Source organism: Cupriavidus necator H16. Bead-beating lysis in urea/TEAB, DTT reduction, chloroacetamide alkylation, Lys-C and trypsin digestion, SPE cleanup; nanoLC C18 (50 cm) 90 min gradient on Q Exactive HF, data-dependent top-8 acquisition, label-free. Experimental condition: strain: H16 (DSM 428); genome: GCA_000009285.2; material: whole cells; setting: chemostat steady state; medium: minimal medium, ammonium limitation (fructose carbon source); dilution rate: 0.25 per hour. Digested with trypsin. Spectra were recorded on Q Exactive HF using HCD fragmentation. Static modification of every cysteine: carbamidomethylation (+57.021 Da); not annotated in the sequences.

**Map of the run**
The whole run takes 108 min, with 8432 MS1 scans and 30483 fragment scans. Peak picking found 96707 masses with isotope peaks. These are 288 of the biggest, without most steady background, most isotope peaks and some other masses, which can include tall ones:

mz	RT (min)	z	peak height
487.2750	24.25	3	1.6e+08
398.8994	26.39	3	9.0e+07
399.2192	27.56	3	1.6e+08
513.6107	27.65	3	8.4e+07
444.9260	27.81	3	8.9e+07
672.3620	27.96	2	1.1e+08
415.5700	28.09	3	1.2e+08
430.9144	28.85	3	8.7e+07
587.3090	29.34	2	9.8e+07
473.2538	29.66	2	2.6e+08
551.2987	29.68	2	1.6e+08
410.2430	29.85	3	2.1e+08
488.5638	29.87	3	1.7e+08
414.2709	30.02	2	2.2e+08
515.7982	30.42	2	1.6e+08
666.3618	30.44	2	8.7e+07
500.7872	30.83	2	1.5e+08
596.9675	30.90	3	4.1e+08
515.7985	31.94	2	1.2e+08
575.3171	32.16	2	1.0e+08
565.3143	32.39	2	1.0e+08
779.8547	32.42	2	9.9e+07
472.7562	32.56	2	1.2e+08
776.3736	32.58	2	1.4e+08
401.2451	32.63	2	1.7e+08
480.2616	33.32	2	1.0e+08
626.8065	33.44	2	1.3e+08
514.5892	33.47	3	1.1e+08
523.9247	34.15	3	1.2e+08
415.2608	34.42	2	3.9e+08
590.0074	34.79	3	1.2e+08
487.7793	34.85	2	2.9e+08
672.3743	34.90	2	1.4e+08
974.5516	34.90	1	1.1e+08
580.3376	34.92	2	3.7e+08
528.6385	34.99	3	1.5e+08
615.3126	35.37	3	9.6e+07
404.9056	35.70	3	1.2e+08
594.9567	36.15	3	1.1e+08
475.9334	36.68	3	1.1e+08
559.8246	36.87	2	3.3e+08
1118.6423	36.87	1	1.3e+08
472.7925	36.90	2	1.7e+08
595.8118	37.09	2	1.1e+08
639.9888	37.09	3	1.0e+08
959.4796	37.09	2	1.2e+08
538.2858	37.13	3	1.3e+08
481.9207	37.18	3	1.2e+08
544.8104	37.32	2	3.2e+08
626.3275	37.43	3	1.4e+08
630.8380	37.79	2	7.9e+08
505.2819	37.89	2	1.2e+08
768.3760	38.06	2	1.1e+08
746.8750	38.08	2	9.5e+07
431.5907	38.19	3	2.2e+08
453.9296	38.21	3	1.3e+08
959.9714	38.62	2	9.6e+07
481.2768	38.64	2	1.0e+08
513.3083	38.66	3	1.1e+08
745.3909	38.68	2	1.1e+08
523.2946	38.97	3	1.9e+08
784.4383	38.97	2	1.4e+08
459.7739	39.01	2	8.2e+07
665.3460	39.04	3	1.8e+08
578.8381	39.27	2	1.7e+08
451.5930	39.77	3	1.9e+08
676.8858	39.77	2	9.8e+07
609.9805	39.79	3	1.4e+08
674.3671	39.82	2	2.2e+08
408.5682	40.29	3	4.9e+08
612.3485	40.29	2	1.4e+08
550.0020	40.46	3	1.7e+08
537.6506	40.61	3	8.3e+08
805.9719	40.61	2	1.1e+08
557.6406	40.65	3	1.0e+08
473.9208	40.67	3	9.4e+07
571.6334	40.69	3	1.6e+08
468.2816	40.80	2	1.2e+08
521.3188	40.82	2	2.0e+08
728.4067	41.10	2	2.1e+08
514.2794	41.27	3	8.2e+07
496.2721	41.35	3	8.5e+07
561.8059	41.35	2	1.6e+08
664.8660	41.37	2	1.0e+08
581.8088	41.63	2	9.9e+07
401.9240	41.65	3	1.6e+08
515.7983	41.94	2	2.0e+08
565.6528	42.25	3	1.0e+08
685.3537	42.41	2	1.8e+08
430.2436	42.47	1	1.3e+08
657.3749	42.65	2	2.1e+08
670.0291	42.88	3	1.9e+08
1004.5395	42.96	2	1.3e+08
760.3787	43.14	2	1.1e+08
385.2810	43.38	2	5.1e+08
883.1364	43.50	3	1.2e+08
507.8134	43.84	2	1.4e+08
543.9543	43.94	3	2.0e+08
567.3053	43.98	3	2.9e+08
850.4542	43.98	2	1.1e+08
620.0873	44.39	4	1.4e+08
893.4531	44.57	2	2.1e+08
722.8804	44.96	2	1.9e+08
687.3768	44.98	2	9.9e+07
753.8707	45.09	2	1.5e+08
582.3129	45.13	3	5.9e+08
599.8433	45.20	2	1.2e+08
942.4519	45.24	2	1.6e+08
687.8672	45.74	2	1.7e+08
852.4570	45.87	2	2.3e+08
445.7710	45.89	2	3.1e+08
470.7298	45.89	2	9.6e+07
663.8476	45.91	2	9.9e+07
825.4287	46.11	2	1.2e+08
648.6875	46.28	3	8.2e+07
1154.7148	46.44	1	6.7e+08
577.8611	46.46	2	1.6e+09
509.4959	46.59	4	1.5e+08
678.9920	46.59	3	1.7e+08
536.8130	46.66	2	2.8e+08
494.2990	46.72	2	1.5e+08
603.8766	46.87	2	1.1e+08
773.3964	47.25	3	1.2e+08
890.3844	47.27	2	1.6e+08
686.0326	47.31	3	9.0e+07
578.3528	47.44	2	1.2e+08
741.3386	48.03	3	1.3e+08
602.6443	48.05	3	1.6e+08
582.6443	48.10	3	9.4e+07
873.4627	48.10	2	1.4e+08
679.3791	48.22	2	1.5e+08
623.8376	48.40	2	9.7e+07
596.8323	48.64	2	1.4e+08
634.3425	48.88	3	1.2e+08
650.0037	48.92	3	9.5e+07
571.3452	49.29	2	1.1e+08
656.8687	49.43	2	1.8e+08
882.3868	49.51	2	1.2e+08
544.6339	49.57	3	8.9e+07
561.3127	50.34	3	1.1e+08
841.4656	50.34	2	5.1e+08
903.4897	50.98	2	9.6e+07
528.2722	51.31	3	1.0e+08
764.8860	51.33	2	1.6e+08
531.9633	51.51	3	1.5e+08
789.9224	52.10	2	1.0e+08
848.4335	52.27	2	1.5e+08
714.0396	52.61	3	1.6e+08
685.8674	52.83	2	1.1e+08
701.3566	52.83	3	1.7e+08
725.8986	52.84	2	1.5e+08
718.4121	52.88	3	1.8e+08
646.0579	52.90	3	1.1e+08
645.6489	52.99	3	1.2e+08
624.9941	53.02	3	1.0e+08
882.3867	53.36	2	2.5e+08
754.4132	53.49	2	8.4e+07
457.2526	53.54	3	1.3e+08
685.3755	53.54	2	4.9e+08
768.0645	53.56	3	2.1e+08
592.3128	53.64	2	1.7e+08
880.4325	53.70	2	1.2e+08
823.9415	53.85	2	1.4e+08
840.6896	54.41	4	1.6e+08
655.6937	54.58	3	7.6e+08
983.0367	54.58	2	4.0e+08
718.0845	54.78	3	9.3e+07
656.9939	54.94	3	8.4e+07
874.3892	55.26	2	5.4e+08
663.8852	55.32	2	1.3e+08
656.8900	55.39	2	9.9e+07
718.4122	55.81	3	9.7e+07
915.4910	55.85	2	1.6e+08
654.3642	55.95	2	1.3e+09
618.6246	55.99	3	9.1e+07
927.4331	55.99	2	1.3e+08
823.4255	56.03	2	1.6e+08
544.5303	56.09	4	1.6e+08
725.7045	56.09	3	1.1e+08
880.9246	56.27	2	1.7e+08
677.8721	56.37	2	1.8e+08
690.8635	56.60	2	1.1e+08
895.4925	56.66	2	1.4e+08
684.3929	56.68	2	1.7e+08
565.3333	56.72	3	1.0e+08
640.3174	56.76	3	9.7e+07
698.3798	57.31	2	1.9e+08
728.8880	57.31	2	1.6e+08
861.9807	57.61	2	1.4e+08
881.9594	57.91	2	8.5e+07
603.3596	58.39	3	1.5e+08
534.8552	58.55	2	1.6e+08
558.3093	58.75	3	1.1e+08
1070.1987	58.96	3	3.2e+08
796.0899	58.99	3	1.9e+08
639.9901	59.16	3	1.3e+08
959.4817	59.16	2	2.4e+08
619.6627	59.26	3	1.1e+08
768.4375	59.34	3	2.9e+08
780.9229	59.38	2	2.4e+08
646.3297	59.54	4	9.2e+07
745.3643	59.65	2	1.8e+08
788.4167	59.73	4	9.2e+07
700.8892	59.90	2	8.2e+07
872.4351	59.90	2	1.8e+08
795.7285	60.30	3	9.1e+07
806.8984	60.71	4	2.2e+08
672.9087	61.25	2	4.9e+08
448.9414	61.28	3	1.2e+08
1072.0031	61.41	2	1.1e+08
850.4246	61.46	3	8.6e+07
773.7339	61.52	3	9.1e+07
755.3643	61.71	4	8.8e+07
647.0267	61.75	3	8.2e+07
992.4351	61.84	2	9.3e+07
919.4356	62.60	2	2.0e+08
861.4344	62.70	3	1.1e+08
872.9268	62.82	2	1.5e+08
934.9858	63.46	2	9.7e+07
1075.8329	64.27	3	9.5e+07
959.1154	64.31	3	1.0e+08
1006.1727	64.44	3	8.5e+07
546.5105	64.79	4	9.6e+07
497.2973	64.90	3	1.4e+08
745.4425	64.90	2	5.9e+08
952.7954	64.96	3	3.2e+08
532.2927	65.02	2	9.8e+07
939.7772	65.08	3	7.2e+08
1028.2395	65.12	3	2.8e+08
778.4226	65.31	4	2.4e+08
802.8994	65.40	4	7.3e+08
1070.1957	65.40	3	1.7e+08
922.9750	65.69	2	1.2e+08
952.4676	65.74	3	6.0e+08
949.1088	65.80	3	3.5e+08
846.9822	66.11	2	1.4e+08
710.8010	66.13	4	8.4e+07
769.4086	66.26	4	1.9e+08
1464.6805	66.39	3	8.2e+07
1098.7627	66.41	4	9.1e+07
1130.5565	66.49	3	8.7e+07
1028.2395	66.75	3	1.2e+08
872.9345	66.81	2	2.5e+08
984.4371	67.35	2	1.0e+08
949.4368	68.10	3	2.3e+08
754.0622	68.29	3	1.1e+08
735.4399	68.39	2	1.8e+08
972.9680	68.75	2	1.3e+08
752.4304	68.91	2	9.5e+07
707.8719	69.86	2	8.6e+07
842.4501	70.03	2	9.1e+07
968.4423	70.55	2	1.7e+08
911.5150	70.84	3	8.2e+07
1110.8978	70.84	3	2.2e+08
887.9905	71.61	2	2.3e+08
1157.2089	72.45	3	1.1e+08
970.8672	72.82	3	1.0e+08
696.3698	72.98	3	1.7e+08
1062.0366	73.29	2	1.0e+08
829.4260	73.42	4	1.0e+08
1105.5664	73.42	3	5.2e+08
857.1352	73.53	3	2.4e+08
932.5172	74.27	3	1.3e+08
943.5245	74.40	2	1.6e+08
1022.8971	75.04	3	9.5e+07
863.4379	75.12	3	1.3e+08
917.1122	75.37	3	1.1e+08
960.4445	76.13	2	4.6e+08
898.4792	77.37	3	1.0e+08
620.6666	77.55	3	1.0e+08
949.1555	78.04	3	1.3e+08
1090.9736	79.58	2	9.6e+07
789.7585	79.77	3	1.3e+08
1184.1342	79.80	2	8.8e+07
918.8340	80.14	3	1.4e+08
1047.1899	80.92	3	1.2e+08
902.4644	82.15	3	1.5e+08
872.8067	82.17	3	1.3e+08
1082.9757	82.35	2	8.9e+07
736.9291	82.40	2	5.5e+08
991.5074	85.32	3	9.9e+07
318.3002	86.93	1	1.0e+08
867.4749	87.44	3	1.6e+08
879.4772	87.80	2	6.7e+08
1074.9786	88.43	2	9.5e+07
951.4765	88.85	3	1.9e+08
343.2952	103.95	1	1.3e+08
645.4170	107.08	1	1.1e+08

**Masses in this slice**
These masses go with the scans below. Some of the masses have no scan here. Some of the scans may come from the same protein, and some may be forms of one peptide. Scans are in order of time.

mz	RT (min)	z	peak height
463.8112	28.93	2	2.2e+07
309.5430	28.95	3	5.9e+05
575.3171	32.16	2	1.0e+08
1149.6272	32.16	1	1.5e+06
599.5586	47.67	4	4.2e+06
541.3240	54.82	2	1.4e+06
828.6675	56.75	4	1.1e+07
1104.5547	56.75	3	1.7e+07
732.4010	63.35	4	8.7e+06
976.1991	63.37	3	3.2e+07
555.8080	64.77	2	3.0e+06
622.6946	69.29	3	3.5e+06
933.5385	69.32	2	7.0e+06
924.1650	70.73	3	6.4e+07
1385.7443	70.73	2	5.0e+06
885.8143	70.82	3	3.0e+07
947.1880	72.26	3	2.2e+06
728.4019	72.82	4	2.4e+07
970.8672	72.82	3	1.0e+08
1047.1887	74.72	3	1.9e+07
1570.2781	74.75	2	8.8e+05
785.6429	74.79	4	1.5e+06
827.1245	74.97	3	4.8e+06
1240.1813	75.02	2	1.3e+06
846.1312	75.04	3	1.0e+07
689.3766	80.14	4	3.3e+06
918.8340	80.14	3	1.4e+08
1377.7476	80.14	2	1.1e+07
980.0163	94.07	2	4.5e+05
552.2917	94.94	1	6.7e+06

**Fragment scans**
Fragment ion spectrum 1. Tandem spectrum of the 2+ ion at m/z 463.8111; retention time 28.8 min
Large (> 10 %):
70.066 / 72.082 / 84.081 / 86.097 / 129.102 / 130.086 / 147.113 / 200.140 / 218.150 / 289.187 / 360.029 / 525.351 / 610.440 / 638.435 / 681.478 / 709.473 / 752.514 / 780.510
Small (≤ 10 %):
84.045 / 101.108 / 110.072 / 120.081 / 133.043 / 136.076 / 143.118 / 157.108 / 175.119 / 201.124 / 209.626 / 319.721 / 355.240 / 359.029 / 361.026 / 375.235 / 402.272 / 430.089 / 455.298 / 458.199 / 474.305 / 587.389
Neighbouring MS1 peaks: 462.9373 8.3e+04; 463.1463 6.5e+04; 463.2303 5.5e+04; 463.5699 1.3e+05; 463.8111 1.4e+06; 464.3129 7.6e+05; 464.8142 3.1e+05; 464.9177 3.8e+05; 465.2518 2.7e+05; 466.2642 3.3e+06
Assignment: RLLAALAAK - confident
Annotated peaks:
y1	147.113
y2	218.150
y3	289.187
y4	402.272
b5	525.351
b6	638.435
b6++	319.721
b7	709.473
b7++	355.240
b8	780.510
y1-H2O	129.102
y1-NH3	130.086
y2-H2O	200.140
y2-NH3	201.124
a6	610.440
a7	681.478
a8	752.514
p-NH3++	455.298
imm(K-NH3)	84.081
imm(L/I)	86.097
imm(K)	101.108

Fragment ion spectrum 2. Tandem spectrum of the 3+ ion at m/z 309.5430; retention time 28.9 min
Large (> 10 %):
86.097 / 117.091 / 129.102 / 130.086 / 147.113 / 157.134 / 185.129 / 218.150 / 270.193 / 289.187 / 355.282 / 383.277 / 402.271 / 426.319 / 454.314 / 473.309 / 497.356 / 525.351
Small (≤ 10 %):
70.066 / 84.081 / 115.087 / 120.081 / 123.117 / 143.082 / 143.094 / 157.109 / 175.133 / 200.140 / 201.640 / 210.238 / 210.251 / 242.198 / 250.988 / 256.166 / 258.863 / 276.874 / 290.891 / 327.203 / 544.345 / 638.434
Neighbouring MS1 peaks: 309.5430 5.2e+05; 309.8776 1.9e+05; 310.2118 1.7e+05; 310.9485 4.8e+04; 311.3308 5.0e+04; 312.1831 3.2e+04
Same neutral mass as scan 1, in a different charge state and at about the same time. Shared peaks include that scan's b5, b6, y1, y2, y3 and y4.
Assignment: RLLAALAAK - confident
Annotated peaks:
y1	147.113
y2	218.150
y3	289.187
y4	402.271
y4++	201.640
y5	473.309
y6	544.345
b2	270.193
b3	383.277
b4	454.314
b5	525.351
b6	638.434
y1-H2O	129.102
y1-NH3	130.086
y2-H2O	200.140
a2	242.198
a3	355.282
a4	426.319
a5	497.356
int(AA-CO)	115.087
int(AA)	143.082
int(LA-CO)	157.134
int(LA)	185.129
int(LAA)	256.166
int(AALA)	327.203
imm(K-NH3)	84.081
imm(L/I)	86.097

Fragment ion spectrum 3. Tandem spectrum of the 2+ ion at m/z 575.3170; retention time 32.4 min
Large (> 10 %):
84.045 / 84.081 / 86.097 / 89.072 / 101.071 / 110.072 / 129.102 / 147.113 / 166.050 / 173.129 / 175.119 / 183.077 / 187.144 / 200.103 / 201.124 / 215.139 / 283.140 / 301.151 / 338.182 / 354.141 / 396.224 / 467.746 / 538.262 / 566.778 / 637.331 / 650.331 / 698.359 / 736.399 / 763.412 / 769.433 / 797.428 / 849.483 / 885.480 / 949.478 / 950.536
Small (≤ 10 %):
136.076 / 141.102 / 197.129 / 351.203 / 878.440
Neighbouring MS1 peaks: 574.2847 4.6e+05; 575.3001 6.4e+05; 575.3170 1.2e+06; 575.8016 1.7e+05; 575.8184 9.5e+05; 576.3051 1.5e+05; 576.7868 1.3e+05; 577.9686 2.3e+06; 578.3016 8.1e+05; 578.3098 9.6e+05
Assignment: AQTIVVAEYR - confident
Annotated peaks:
y1	175.119
y2	338.182
y4	538.262
y5	637.331
y6	736.399
y7	849.483
y8	950.536
b2	200.103
b3	301.151
b2-NH3	183.077
b3-H2O	283.140
b4-H2O	396.224
int(TI-CO)	187.144
int(TI-H2O)	197.129
int(TI)	215.139
imm(E-H2O)	84.045
imm(L/I)	86.097
imm(Q)	101.071
imm(Y)	136.076

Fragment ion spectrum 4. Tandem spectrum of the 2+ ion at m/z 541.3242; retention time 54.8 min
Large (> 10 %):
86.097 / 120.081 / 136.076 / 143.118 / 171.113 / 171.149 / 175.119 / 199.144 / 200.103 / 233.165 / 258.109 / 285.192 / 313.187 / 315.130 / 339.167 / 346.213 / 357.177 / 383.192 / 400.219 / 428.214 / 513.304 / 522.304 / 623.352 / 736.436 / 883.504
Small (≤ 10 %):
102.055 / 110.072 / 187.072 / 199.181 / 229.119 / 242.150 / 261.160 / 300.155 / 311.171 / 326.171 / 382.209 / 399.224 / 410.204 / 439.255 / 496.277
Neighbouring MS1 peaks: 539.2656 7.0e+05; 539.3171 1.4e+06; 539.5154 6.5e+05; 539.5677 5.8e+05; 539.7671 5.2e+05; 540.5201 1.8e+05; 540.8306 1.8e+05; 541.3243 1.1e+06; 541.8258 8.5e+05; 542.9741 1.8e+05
Assignment: VVFLTFVTR - confident
Annotated peaks:
y1	175.119
y4	522.304
y5	623.352
y6	736.436
y7	883.504
b2	199.144
b3	346.213
a2	171.149
int(FL-CO)	233.165
int(FL)	261.160
imm(L/I)	86.097
imm(F)	120.081

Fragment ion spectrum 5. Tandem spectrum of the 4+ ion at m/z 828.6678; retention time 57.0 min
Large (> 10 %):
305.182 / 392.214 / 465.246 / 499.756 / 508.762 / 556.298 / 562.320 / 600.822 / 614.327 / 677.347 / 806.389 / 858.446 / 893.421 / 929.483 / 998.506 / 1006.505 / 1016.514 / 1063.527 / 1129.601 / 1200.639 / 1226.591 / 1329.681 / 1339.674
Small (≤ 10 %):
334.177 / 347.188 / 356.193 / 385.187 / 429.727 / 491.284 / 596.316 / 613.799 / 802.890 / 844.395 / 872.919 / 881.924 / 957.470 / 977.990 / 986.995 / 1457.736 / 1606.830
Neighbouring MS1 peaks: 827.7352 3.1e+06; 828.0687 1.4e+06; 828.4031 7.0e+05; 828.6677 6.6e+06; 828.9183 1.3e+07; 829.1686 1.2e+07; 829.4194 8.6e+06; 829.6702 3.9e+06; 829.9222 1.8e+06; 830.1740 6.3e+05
Assignment: RAVEGTPFASLAEQM[+15.9949]TGPLIYGISEDAVSSAK - confident
Annotated peaks:
y3	305.182
y4	392.214
y5	491.284
y6	562.320
y7	677.347
y8	806.389
y9	893.421
y10	1006.505
y11	1063.527
y12	1226.591
y12++	613.799
y13	1339.674
y16	1606.830
b6	614.327
b7++	356.193
b8	858.446
b8++	429.727
b9	929.483
b9++	465.246
b10	1016.514
b10++	508.762
b11	1129.601
b12	1200.639
b12++	600.822
b13	1329.681
b14	1457.736
b15++	802.890
b17++	881.924
b19++	986.995
b6-H2O	596.316
b7-H2O++	347.188
b10-H2O	998.506
b10-H2O++	499.756
b11-H2O++	556.298
b17-H2O++	872.919
b19-H2O++	977.990
int(IYG)	334.177

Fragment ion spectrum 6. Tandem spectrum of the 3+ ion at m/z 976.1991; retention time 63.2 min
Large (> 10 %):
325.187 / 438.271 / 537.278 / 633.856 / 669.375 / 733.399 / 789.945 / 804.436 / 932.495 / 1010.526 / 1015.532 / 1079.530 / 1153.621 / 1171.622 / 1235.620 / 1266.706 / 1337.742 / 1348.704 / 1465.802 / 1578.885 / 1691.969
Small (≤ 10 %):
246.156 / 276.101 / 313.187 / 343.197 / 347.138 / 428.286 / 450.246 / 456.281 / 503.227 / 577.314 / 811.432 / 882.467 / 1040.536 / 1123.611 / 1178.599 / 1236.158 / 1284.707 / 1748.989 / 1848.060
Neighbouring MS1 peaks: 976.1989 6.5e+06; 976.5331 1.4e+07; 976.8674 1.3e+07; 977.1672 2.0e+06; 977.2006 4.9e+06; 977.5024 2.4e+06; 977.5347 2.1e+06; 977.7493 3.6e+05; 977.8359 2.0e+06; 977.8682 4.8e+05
Assignment: ALASIPSRDELIAQLLGVM[+15.9949]QAPVSGFAR - leaning / ALASIPSRDELLAQLLGVM[+15.9949]QAPVSGFAR - doubtful
These differ only by I and L, which have the same mass.
Annotated peaks (best match):
y2	246.156
y4	450.246
y5	537.278
y7	733.399
y8	804.436
y9	932.495
y10	1079.530
y11	1178.599
y12	1235.620
y13	1348.704
y23++	1236.158
b4	343.197
b5	456.281
b10	1040.536
b11	1153.621
b11++	577.314
b12	1266.706
b12++	633.856
b13	1337.742
b13++	669.375
b14	1465.802
b15	1578.885
b15++	789.945
b16	1691.969
b17	1748.989
b18	1848.060
y10-CH4SO	1015.532
y12-CH4SO	1171.622
y13-CH4SO	1284.707
b4-H2O	325.187
b5-H2O	438.271
a5	428.286
int(M[+15.9949]Q)	276.101
int(IAQ)	313.187
int(M[+15.9949]QA)	347.138

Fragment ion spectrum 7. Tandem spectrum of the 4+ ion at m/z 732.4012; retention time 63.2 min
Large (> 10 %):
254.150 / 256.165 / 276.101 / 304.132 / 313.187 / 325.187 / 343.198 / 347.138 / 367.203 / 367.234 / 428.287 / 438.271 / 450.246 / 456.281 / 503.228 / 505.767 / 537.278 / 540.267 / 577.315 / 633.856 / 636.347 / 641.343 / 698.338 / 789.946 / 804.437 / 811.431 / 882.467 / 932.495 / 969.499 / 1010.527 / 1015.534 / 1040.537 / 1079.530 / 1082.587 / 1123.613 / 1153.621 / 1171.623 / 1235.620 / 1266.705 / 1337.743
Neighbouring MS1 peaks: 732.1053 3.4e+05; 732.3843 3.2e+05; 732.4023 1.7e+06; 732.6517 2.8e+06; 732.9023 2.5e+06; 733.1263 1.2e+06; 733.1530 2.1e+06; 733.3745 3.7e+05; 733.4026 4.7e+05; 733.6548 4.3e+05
Assignment: ALASIPSRDELIAQLLGVM[+15.9949]QAPVSGFAR - leaning / ALASIPSRDELLAQLLGVM[+15.9949]QAPVSGFAR - doubtful
These differ only by I and L, which have the same mass.
Annotated peaks (best match):
y4	450.246
y5	537.278
y6	636.347
y7++	367.203
y8	804.437
y9	932.495
y10	1079.530
y10++	540.267
y12	1235.620
b3	256.165
b4	343.198
b5	456.281
b10	1040.537
b11	1153.621
b11++	577.315
b12	1266.705
b12++	633.856
b13	1337.743
b15++	789.946
y10-CH4SO	1015.534
y12-CH4SO	1171.623
b4-H2O	325.187
b5-H2O	438.271
a5	428.287
int(M[+15.9949]Q)	276.101
int(GVM[+15.9949])	304.132
int(IAQ)	313.187
int(M[+15.9949]QA)	347.138

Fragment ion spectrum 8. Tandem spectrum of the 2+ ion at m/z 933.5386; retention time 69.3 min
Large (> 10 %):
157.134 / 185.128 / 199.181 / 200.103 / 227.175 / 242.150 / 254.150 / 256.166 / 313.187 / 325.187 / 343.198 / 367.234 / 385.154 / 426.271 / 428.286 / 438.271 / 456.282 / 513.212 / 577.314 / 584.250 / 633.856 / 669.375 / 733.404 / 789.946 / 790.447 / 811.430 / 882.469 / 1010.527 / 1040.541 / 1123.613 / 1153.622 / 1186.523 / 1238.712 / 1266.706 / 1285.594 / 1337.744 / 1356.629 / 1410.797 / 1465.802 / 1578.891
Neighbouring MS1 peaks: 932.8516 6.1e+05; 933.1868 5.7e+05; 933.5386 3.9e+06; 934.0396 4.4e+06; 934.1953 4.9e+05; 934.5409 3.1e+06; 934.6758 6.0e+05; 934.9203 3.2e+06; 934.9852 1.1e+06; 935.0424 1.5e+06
Assignment: ALASIPSRDELIAQLLGV - tentative / ALASIPSRDELLAQLLGV - tentative
These differ only by I and L, which have the same mass.
Annotated peaks (best match):
y13	1410.797
b2	185.128
b3	256.166
b4	343.198
b5	456.282
b10	1040.541
b11	1153.622
b11++	577.314
b12	1266.706
b12++	633.856
b13	1337.744
b13++	669.375
b14	1465.802
b14++	733.404
b15	1578.891
b15++	789.946
b4-H2O	325.187
b5-H2O	438.271
a2	157.134
a5	428.286
a12	1238.712
int(LI-CO)	199.181
int(AQ)	200.103
int(LI)	227.175
int(QL)	242.150
int(IAQ)	313.187
int(LIAQ)	426.271
b15++ isotope	790.447

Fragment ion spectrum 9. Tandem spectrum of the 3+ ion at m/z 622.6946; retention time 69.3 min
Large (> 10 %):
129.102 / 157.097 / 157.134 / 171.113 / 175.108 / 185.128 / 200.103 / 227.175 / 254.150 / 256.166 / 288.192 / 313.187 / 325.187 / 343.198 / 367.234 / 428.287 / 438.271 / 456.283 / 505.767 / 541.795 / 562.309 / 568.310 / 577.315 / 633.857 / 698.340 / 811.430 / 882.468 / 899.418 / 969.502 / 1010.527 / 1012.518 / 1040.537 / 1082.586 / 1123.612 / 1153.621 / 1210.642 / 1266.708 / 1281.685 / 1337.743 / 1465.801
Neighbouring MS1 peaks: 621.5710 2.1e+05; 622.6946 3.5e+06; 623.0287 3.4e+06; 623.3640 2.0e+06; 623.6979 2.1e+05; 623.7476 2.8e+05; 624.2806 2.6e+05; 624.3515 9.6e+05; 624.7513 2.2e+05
Assignment: ALASIPSRDELIAQLLGV - tentative / ALASIPSRDELLAQLLGV - tentative
These differ only by I and L, which have the same mass.
Annotated peaks (best match):
y2	175.108
y3	288.192
b2	185.128
b3	256.166
b4	343.198
b5	456.283
b10	1040.537
b11	1153.621
b11++	577.315
b12	1266.708
b12++	633.857
b13	1337.743
b14	1465.801
y2-H2O	157.097
b4-H2O	325.187
b5-H2O	438.271
b11-H2O++	568.310
a2	157.134
a5	428.287
int(LG)	171.113
int(AQ)	200.103
int(LI)	227.175
int(IAQ)	313.187

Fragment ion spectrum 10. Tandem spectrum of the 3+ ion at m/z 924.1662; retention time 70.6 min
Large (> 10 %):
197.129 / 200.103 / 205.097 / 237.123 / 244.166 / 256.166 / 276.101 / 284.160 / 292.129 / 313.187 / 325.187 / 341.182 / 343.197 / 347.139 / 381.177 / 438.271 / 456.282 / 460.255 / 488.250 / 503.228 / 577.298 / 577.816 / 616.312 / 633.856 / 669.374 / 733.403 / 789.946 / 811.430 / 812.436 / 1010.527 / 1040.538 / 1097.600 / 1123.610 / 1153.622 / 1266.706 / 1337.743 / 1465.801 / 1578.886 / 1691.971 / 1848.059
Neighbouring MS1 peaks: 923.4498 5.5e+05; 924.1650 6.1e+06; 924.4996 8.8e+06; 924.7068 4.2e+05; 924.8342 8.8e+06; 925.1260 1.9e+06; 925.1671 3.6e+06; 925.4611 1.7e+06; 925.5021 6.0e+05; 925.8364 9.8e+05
Assignment: ALASIPSRDELIAQLLGVM[+15.9949]QAPVSGFA - tentative / ALASIPSRDELLAQLLGVM[+15.9949]QAPVSGFA - tentative
These differ only by I and L, which have the same mass.
Annotated peaks (best match):
y2	237.123
y4	381.177
y6	577.298
b3	256.166
b4	343.197
b5	456.282
b10	1040.538
b11	1153.622
b12	1266.706
b12++	633.856
b13	1337.743
b13++	669.374
b14	1465.801
b14++	733.403
b15	1578.886
b15++	789.946
b16	1691.971
b18	1848.059
b21++	1097.600
b4-H2O	325.187
b5-H2O	438.271
int(PV)	197.129
int(AQ)	200.103
int(GF)	205.097
int(M[+15.9949]Q)	276.101
int(PVS)	284.160
int(SGF)	292.129
int(IAQ)	313.187
int(PVSG)	341.182
int(M[+15.9949]QA)	347.139
int(PVSGF)	488.250

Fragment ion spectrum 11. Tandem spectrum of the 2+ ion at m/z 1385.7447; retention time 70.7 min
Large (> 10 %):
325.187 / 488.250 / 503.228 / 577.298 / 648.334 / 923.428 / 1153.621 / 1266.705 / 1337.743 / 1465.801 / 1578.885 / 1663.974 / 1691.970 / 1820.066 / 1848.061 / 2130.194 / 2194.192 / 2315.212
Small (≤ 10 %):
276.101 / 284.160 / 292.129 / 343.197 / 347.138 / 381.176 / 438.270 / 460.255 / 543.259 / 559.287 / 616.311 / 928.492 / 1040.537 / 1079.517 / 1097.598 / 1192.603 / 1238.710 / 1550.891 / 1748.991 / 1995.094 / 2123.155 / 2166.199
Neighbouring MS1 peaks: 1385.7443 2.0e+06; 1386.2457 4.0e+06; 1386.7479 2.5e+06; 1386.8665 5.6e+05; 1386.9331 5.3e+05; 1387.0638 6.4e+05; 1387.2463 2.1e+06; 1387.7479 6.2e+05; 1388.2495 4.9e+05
Assignment: ALASIPSRDELIAQLLGVM[+15.9949]QAPVSGFA - tentative / ALASIPSRDELLAQLLGVM[+15.9949]QAPVSGFA - tentative
These differ only by I and L, which have the same mass.
Annotated peaks (best match):
y4	381.176
y6	577.298
y7	648.334
y9	923.428
y11	1079.517
y12	1192.603
y22	2315.212
b4	343.197
b10	1040.537
b11	1153.621
b12	1266.705
b13	1337.743
b14	1465.801
b15	1578.885
b16	1691.970
b17	1748.991
b18	1848.061
b19	1995.094
b20	2123.155
b21	2194.192
b21++	1097.598
y6-H2O	559.287
b4-H2O	325.187
b5-H2O	438.270
b21-CH4SO	2130.194
a12	1238.710
a15	1550.891
a16	1663.974
a18	1820.066
a21	2166.199
int(M[+15.9949]Q)	276.101
int(PVS)	284.160
int(SGF)	292.129
int(M[+15.9949]QA)	347.138
int(PVSGF)	488.250

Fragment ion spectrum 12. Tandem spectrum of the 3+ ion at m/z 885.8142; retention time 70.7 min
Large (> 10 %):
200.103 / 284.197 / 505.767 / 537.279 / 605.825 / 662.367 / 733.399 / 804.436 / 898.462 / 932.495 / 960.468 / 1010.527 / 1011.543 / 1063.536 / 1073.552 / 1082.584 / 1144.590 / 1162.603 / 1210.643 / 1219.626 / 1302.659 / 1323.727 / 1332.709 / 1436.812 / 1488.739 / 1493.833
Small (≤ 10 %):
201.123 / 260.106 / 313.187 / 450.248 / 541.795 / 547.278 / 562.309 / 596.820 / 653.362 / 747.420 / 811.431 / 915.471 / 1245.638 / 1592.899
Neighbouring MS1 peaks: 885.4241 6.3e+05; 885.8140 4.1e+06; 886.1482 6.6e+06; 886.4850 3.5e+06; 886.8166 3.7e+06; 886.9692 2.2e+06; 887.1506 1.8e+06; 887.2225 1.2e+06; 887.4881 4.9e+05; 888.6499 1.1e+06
Assignment: SIPSRDELIAQLLGVMQAPVSGFAR - tentative / SIPSRDELLAQLLGVMQAPVSGFAR - tentative
These differ only by I and L, which have the same mass.
Annotated peaks (best match):
y4	450.248
y5	537.279
y7	733.399
y8	804.436
y9	932.495
y10	1063.536
y11	1162.603
y12	1219.626
y13	1332.709
b2	201.123
b8	898.462
b9	1011.543
b10	1082.584
b10++	541.795
b11	1210.643
b11++	605.825
b12	1323.727
b12++	662.367
b13	1436.812
b14	1493.833
b14++	747.420
b15	1592.899
y9-NH3	915.471
y11-H2O	1144.590
b11-H2O++	596.820
b12-H2O++	653.362
int(AQ)	200.103
int(MQ)	260.106
int(LLG)	284.197
int(IAQ)	313.187

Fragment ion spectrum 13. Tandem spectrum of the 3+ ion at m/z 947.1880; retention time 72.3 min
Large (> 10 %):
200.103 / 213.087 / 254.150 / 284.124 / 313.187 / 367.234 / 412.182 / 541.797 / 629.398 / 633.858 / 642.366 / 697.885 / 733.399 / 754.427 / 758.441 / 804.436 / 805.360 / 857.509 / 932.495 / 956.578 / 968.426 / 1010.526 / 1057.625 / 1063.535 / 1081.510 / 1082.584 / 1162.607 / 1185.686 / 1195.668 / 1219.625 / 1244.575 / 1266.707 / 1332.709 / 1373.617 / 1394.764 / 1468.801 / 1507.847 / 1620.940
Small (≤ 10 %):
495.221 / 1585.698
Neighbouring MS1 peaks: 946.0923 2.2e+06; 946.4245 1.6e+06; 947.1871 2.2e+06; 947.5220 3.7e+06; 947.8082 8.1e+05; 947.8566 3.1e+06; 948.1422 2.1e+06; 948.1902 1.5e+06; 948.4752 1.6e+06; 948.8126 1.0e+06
Assignment: LASIPSRDELIAQLLGVMQAPVSGFAR - tentative / LASIPSRDELLAQLLGVMQAPVSGFAR - tentative
These differ only by I and L, which have the same mass.
Annotated peaks (best match):
y7	733.399
y8	804.436
y9	932.495
y10	1063.535
y11	1162.607
y12	1219.625
y13	1332.709
b10	1082.584
b10++	541.797
b11	1195.668
b12	1266.707
b12++	633.858
b13	1394.764
b13++	697.885
b14	1507.847
b14++	754.427
b15	1620.940
b3-H2O	254.150
b4-H2O	367.234
int(AQ)	200.103
int(IAQ)	313.187

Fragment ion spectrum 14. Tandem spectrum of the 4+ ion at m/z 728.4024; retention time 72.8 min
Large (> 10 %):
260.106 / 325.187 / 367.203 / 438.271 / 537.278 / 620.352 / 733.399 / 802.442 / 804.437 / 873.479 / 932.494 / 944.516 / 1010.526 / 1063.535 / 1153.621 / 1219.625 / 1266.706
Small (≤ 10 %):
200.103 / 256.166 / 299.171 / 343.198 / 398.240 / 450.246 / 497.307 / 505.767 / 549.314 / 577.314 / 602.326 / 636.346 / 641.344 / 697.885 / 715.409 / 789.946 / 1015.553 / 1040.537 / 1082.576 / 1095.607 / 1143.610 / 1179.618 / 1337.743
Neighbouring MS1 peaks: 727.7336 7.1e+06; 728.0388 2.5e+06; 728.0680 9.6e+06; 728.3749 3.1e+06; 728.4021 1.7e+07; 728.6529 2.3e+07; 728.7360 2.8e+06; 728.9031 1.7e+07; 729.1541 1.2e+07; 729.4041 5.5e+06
Assignment: ALASIPSRDELIAQLLGVMQAPVSGFAR - leaning / ALASIPSRDELLAQLLGVMQAPVSGFAR - doubtful
These differ only by I and L, which have the same mass.
Annotated peaks (best match):
y4	450.246
y5	537.278
y6	636.346
y7	733.399
y7++	367.203
y8	804.437
y9	932.494
y10	1063.535
y12	1219.625
b3	256.166
b4	343.198
b10	1040.537
b11	1153.621
b11++	577.314
b12	1266.706
b13	1337.743
b15++	789.946
b4-H2O	325.187
b5-H2O	438.271
int(AQ)	200.103
int(MQ)	260.106

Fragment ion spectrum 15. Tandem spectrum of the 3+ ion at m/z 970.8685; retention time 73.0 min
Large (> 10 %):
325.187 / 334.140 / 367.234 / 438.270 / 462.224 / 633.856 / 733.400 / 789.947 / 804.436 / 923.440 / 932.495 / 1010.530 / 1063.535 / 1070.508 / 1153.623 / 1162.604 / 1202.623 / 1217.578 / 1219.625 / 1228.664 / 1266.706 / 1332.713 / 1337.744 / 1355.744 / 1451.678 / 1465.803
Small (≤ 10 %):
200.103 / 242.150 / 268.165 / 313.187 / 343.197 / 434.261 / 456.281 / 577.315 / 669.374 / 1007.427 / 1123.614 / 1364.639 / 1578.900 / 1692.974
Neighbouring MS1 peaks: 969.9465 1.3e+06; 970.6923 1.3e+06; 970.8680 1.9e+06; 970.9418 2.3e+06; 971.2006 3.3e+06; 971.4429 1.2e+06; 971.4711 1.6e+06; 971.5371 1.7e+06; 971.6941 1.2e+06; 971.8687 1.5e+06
Assignment: ALASIPSRDELIAQLLGVMQAPVSGFAR - tentative / ALASIPSRDELLAQLLGVMQAPVSGFAR - doubtful
These differ only by I and L, which have the same mass.
Annotated peaks (best match):
y7	733.400
y8	804.436
y9	932.495
y10	1063.535
y11	1162.604
y12	1219.625
y13	1332.713
b4	343.197
b5	456.281
b11	1153.623
b11++	577.315
b12	1266.706
b12++	633.856
b13	1337.744
b13++	669.374
b14	1465.803
b15++	789.947
b4-H2O	325.187
b5-H2O	438.270
int(AQ)	200.103
int(QL)	242.150
int(APV)	268.165
int(IAQ)	313.187

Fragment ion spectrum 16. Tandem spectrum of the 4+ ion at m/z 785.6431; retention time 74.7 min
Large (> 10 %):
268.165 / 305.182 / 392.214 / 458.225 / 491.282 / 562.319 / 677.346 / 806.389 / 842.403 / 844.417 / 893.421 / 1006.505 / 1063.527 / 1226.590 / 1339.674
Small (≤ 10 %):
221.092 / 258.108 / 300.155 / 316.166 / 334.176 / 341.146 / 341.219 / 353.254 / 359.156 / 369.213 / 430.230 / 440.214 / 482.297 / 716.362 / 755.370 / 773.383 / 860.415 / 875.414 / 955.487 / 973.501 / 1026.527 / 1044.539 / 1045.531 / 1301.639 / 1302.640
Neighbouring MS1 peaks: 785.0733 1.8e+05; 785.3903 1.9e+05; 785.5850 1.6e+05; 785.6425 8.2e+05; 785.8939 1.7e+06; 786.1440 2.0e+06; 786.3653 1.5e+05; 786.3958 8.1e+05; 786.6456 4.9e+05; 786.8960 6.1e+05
Relative to scan 5, the neutral mass is about 172.10 Da lighter. Shared peaks include that scan's y6, y7, y8, y9, y10, y11, y12 and y13.
Assignment: AVEGTPFASLAEQMTGPLIYGISEDAVSSAK - confident
Annotated peaks:
y3	305.182
y4	392.214
y5	491.282
y6	562.319
y7	677.346
y8	806.389
y9	893.421
y10	1006.505
y11	1063.527
y12	1226.590
y13	1339.674
b3	300.155
b5	458.225
b8	773.383
b9	860.415
b10	973.501
b11	1044.539
b13	1301.639
y9-H2O	875.414
b5-H2O	440.214
b8-H2O	755.370
b9-H2O	842.403
b10-H2O	955.487
b11-H2O	1026.527
a5	430.230
int(YG)	221.092
int(EQ)	258.108
int(GPL)	268.165
int(PFA)	316.166
int(IYG)	334.176
int(TGPL)	369.213
b13 isotope	1302.640

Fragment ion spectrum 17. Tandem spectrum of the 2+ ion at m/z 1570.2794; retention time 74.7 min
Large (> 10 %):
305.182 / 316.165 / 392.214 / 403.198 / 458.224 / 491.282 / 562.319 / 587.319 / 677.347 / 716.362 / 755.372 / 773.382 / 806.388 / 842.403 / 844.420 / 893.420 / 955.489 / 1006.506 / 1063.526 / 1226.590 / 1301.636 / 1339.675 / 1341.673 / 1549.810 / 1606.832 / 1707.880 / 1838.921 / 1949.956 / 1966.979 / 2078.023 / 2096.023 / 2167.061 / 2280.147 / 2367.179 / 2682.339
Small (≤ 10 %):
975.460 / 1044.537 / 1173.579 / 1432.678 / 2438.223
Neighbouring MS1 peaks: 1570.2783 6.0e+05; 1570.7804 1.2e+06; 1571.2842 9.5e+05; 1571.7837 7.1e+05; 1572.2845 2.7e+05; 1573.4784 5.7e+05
Same neutral mass as scan 16, in a different charge state and at about the same time. Recurring here: that scan's y6, y7, y8, y9, y10, y11, y12 and y13.
Assignment: AVEGTPFASLAEQMTGPLIYGISEDAVSSAK - confident
Annotated peaks:
y3	305.182
y4	392.214
y5	491.282
y6	562.319
y7	677.347
y8	806.388
y9	893.420
y10	1006.506
y11	1063.526
y12	1226.590
y13	1339.675
y15	1549.810
y16	1606.832
y17	1707.880
y18	1838.921
y19	1966.979
y20	2096.023
y21	2167.061
y22	2280.147
y23	2367.179
y24	2438.223
y26	2682.339
y26++	1341.673
b5	458.224
b8	773.382
b11	1044.537
b12	1173.579
b13	1301.636
b14	1432.678
y19-NH3	1949.956
y20-H2O	2078.023
b8-H2O	755.372
b9-H2O	842.403
b10-H2O	955.489
int(PFA)	316.165
int(GTPF)	403.198
int(PFASLA)	587.319

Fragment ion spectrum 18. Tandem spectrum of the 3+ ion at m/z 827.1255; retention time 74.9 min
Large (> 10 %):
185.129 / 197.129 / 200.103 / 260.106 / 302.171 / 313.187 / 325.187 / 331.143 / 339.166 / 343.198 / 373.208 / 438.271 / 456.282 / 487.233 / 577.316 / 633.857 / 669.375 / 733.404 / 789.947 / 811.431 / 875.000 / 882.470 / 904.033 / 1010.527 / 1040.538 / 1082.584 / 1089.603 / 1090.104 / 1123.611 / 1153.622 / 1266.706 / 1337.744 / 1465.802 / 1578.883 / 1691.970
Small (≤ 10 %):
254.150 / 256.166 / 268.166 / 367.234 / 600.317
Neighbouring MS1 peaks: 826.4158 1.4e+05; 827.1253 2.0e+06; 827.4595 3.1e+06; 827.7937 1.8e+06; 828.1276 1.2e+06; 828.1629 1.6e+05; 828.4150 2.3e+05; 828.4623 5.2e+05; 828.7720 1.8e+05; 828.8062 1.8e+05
Assignment: ALASIPSRDELIAQLLGVMQAPVS - tentative / ALASIPSRDELLAQLLGVMQAPVS - tentative
These differ only by I and L, which have the same mass.
Annotated peaks (best match):
y3	302.171
y4	373.208
b2	185.129
b3	256.166
b4	343.198
b5	456.282
b10	1040.538
b11	1153.622
b11++	577.316
b12	1266.706
b12++	633.857
b13	1337.744
b13++	669.375
b14	1465.802
b14++	733.404
b15	1578.883
b15++	789.947
b16	1691.970
b17++	875.000
b21++	1089.603
b4-H2O	325.187
b5-H2O	438.271
int(PV)	197.129
int(AQ)	200.103
int(MQ)	260.106
int(APV)	268.166
int(IAQ)	313.187
int(MQA)	331.143
b21++ isotope	1090.104

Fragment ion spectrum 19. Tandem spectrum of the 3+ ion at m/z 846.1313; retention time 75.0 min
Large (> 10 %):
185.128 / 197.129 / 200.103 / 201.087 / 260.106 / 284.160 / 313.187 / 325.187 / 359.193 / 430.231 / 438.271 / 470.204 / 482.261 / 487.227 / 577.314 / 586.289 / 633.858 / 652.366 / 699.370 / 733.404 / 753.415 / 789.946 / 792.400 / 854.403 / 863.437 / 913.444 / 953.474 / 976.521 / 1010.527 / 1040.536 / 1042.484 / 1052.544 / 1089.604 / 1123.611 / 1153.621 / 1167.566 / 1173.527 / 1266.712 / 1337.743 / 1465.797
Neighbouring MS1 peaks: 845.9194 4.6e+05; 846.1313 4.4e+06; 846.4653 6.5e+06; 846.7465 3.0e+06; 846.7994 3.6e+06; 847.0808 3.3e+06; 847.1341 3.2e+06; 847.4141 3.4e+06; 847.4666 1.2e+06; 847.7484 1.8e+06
Assignment: ALASIPSRDELIAQLLGVMQAPVSG - tentative / ALASIPSRDELLAQLLGVMQAPVSG - tentative
These differ only by I and L, which have the same mass.
Annotated peaks (best match):
y4	359.193
y5	430.231
b2	185.128
b10	1040.536
b11	1153.621
b11++	577.314
b12	1266.712
b12++	633.858
b13	1337.743
b14	1465.797
b14++	733.404
b15++	789.946
b21++	1089.604
b4-H2O	325.187
b5-H2O	438.271
int(PV)	197.129
int(AQ)	200.103
int(MQ)	260.106
int(PVS)	284.160
int(IAQ)	313.187

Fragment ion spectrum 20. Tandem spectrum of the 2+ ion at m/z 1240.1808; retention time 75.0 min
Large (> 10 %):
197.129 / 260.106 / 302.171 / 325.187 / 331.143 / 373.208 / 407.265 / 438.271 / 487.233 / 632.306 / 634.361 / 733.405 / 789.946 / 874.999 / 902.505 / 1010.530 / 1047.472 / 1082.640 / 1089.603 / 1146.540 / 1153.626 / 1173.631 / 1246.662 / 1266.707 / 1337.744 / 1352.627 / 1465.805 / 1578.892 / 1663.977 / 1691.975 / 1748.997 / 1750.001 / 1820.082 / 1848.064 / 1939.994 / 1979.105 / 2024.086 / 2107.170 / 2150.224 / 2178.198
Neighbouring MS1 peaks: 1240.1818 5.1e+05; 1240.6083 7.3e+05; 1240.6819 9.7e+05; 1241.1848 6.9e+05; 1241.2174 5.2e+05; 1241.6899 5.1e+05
Assignment: ALASIPSRDELIAQLLGVMQAPVS - tentative / ALASIPSRDELLAQLLGVMQAPVS - tentative
These differ only by I and L, which have the same mass.
Annotated peaks (best match):
y3	302.171
y4	373.208
y6	632.306
y19	2024.086
b11	1153.626
b12	1266.707
b13	1337.744
b14	1465.805
b14++	733.405
b15	1578.892
b15++	789.946
b16	1691.975
b17	1748.997
b17++	874.999
b18	1848.064
b19	1979.105
b20	2107.170
b21	2178.198
b21++	1089.603
b4-H2O	325.187
b5-H2O	438.271
a16	1663.977
int(PV)	197.129
int(MQ)	260.106
int(MQA)	331.143
b17 isotope	1750.001

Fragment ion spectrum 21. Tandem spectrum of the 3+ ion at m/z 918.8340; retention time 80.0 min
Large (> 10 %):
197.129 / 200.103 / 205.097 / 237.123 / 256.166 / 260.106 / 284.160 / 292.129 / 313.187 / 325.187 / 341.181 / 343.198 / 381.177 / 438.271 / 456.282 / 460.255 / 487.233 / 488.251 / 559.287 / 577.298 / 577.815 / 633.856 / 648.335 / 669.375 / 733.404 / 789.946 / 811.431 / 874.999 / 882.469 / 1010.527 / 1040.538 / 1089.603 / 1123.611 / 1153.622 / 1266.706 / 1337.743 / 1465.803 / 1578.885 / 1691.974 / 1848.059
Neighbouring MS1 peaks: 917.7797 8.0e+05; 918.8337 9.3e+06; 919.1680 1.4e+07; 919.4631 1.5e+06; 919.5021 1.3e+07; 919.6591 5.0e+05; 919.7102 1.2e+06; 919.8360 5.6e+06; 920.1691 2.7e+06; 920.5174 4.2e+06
Assignment: ALASIPSRDELIAQLLGVMQAPVSGFA - tentative / ALASIPSRDELLAQLLGVMQAPVSGFA - tentative
These differ only by I and L, which have the same mass.
Annotated peaks (best match):
y2	237.123
y4	381.177
y6	577.298
y7	648.335
b3	256.166
b4	343.198
b5	456.282
b10	1040.538
b11	1153.622
b12	1266.706
b12++	633.856
b13	1337.743
b13++	669.375
b14	1465.803
b14++	733.404
b15	1578.885
b15++	789.946
b16	1691.974
b17++	874.999
b18	1848.059
b21++	1089.603
y6-H2O	559.287
b4-H2O	325.187
b5-H2O	438.271
int(PV)	197.129
int(AQ)	200.103
int(GF)	205.097
int(MQ)	260.106
int(PVS)	284.160
int(SGF)	292.129
int(IAQ)	313.187
int(PVSG)	341.181
int(PVSGF)	488.251

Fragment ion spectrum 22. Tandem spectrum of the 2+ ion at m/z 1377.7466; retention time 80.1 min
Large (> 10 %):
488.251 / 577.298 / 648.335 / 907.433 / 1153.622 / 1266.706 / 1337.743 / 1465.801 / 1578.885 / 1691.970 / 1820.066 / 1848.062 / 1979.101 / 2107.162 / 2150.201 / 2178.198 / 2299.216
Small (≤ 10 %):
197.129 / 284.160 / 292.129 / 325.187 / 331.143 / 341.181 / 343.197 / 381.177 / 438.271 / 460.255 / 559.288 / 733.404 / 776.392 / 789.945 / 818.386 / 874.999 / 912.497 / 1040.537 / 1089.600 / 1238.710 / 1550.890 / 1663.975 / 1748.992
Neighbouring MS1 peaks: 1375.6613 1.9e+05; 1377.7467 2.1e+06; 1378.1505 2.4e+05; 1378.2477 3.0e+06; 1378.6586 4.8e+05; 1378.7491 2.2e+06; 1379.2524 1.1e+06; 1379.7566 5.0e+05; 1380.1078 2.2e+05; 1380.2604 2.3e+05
Assignment: ALASIPSRDELIAQLLGVMQAPVSGFA - tentative / ALASIPSRDELLAQLLGVMQAPVSGFA - tentative
These differ only by I and L, which have the same mass.
Annotated peaks (best match):
y4	381.177
y6	577.298
y7	648.335
y8	776.392
y9	907.433
y22	2299.216
b4	343.197
b10	1040.537
b11	1153.622
b12	1266.706
b13	1337.743
b14	1465.801
b14++	733.404
b15	1578.885
b15++	789.945
b16	1691.970
b17	1748.992
b17++	874.999
b18	1848.062
b19	1979.101
b20	2107.162
b21	2178.198
b21++	1089.600
y6-H2O	559.288
b4-H2O	325.187
b5-H2O	438.271
a12	1238.710
a15	1550.890
a16	1663.975
a18	1820.066
a21	2150.201
int(PV)	197.129
int(PVS)	284.160
int(SGF)	292.129
int(MQA)	331.143
int(PVSG)	341.181
int(PVSGF)	488.251

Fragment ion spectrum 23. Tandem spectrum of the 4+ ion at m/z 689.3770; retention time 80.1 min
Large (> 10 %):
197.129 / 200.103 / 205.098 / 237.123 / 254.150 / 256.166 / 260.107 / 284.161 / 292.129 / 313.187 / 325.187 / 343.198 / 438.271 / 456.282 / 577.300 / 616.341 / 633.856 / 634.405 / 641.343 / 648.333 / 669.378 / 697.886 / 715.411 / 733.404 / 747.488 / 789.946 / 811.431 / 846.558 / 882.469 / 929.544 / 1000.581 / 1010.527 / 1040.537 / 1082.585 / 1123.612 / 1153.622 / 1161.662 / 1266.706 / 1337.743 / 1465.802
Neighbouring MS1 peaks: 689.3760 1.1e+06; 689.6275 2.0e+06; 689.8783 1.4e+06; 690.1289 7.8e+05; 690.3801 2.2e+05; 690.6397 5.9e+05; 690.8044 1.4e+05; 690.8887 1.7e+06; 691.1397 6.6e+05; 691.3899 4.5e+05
Assignment: ALASIPSRDELIAQLLGVMQAPVSGFA - tentative / ALASIPSRDELLAQLLGVMQAPVSGFA - tentative
These differ only by I and L, which have the same mass.
Annotated peaks (best match):
y2	237.123
y6	577.300
y7	648.333
b3	256.166
b4	343.198
b5	456.282
b10	1040.537
b11	1153.622
b12	1266.706
b12++	633.856
b13	1337.743
b13++	669.378
b14	1465.802
b14++	733.404
b15++	789.946
b4-H2O	325.187
b5-H2O	438.271
int(PV)	197.129
int(AQ)	200.103
int(GF)	205.098
int(MQ)	260.107
int(PVS)	284.161
int(SGF)	292.129
int(IAQ)	313.187

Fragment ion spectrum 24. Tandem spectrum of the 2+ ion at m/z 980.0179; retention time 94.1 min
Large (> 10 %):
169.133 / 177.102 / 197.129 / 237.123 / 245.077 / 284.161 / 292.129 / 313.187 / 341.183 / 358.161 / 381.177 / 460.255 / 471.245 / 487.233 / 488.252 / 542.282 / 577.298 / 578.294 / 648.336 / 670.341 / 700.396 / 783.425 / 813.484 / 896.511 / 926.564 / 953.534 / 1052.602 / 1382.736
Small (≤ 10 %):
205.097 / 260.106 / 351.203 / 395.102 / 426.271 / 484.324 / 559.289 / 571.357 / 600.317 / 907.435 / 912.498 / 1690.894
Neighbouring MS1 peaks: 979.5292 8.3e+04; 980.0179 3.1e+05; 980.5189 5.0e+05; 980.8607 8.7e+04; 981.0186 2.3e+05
Assignment: DELIAQLLGVMQAPVSGFA - tentative / DELLAQLLGVMQAPVSGFA - tentative
These differ only by I and L, which have the same mass.
Annotated peaks (best match):
y2	237.123
y4	381.177
y6	577.298
y7	648.336
y9	907.435
b2	245.077
b3	358.161
b4	471.245
b5	542.282
b6	670.341
b7	783.425
b8	896.511
b9	953.534
b10	1052.602
b13	1382.736
y6-H2O	559.289
int(PV-CO)	169.133
int(GF-CO)	177.102
int(PV)	197.129
int(GF)	205.097
int(MQ)	260.106
int(PVS)	284.161
int(SGF)	292.129
int(IAQ)	313.187
int(PVSG)	341.183
int(LIAQ)	426.271
int(PVSGF)	488.252

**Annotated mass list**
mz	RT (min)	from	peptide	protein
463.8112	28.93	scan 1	RLLAALAAK	rplJ
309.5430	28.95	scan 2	RLLAALAAK	rplJ
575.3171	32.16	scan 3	AQTIVVAEYR	rplJ
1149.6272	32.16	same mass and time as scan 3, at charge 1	AQTIVVAEYR	rplJ
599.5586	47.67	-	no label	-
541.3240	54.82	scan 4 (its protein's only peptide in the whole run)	VVFLTFVTR	kup3 (or a close relative) (rests on one peptide)
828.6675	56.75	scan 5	RAVEGTPFASLAEQM[+15.9949]TGPLIYGISEDAVSSAK	rplJ
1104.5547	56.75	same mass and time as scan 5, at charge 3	RAVEGTPFASLAEQM[+15.9949]TGPLIYGISEDAVSSAK	rplJ
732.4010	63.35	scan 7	ALASIPSRDELIAQLLGVM[+15.9949]QAPVSGFAR (I or L uncertain)	rplJ
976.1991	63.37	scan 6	ALASIPSRDELIAQLLGVM[+15.9949]QAPVSGFAR (I or L uncertain)	rplJ
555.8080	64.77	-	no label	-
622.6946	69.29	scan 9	ALASIPSRDELIAQLLGV (I or L uncertain)	rplJ
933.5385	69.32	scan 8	ALASIPSRDELIAQLLGV (I or L uncertain)	rplJ
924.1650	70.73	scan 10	ALASIPSRDELIAQLLGVM[+15.9949]QAPVSGFA (I or L uncertain)	rplJ
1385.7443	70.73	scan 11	ALASIPSRDELIAQLLGVM[+15.9949]QAPVSGFA (I or L uncertain)	rplJ
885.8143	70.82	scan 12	SIPSRDELIAQLLGVMQAPVSGFAR (I or L uncertain)	rplJ
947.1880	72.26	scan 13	LASIPSRDELIAQLLGVMQAPVSGFAR (I or L uncertain)	rplJ
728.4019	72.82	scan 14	ALASIPSRDELIAQLLGVMQAPVSGFAR (I or L uncertain)	rplJ
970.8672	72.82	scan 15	ALASIPSRDELIAQLLGVMQAPVSGFAR (I or L uncertain)	rplJ
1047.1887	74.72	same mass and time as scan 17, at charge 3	AVEGTPFASLAEQMTGPLIYGISEDAVSSAK	rplJ
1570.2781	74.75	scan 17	AVEGTPFASLAEQMTGPLIYGISEDAVSSAK	rplJ
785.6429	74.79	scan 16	AVEGTPFASLAEQMTGPLIYGISEDAVSSAK	rplJ
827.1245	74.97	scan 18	ALASIPSRDELIAQLLGVMQAPVS (I or L uncertain)	rplJ
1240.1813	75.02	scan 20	ALASIPSRDELIAQLLGVMQAPVS (I or L uncertain)	rplJ
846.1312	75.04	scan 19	ALASIPSRDELIAQLLGVMQAPVSG (I or L uncertain)	rplJ
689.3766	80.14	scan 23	ALASIPSRDELIAQLLGVMQAPVSGFA (I or L uncertain)	rplJ
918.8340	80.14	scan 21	ALASIPSRDELIAQLLGVMQAPVSGFA (I or L uncertain)	rplJ
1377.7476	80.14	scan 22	ALASIPSRDELIAQLLGVMQAPVSGFA (I or L uncertain)	rplJ
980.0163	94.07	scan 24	DELIAQLLGVMQAPVSGFA (I or L uncertain)	rplJ
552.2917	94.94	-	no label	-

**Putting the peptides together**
- Scans 1, 2, 3, 5, 6, 7, 8, 9, 10, 11, 12, 13, 14, 15, 16, 17, 18, 19, 20, 21, 22, 23 and 24: 12 peptides of Large ribosomal subunit protein uL10 (rplJ, Q0K604). These scans cover residues 22-31, 62-93 and 124-159 of its 173 residues.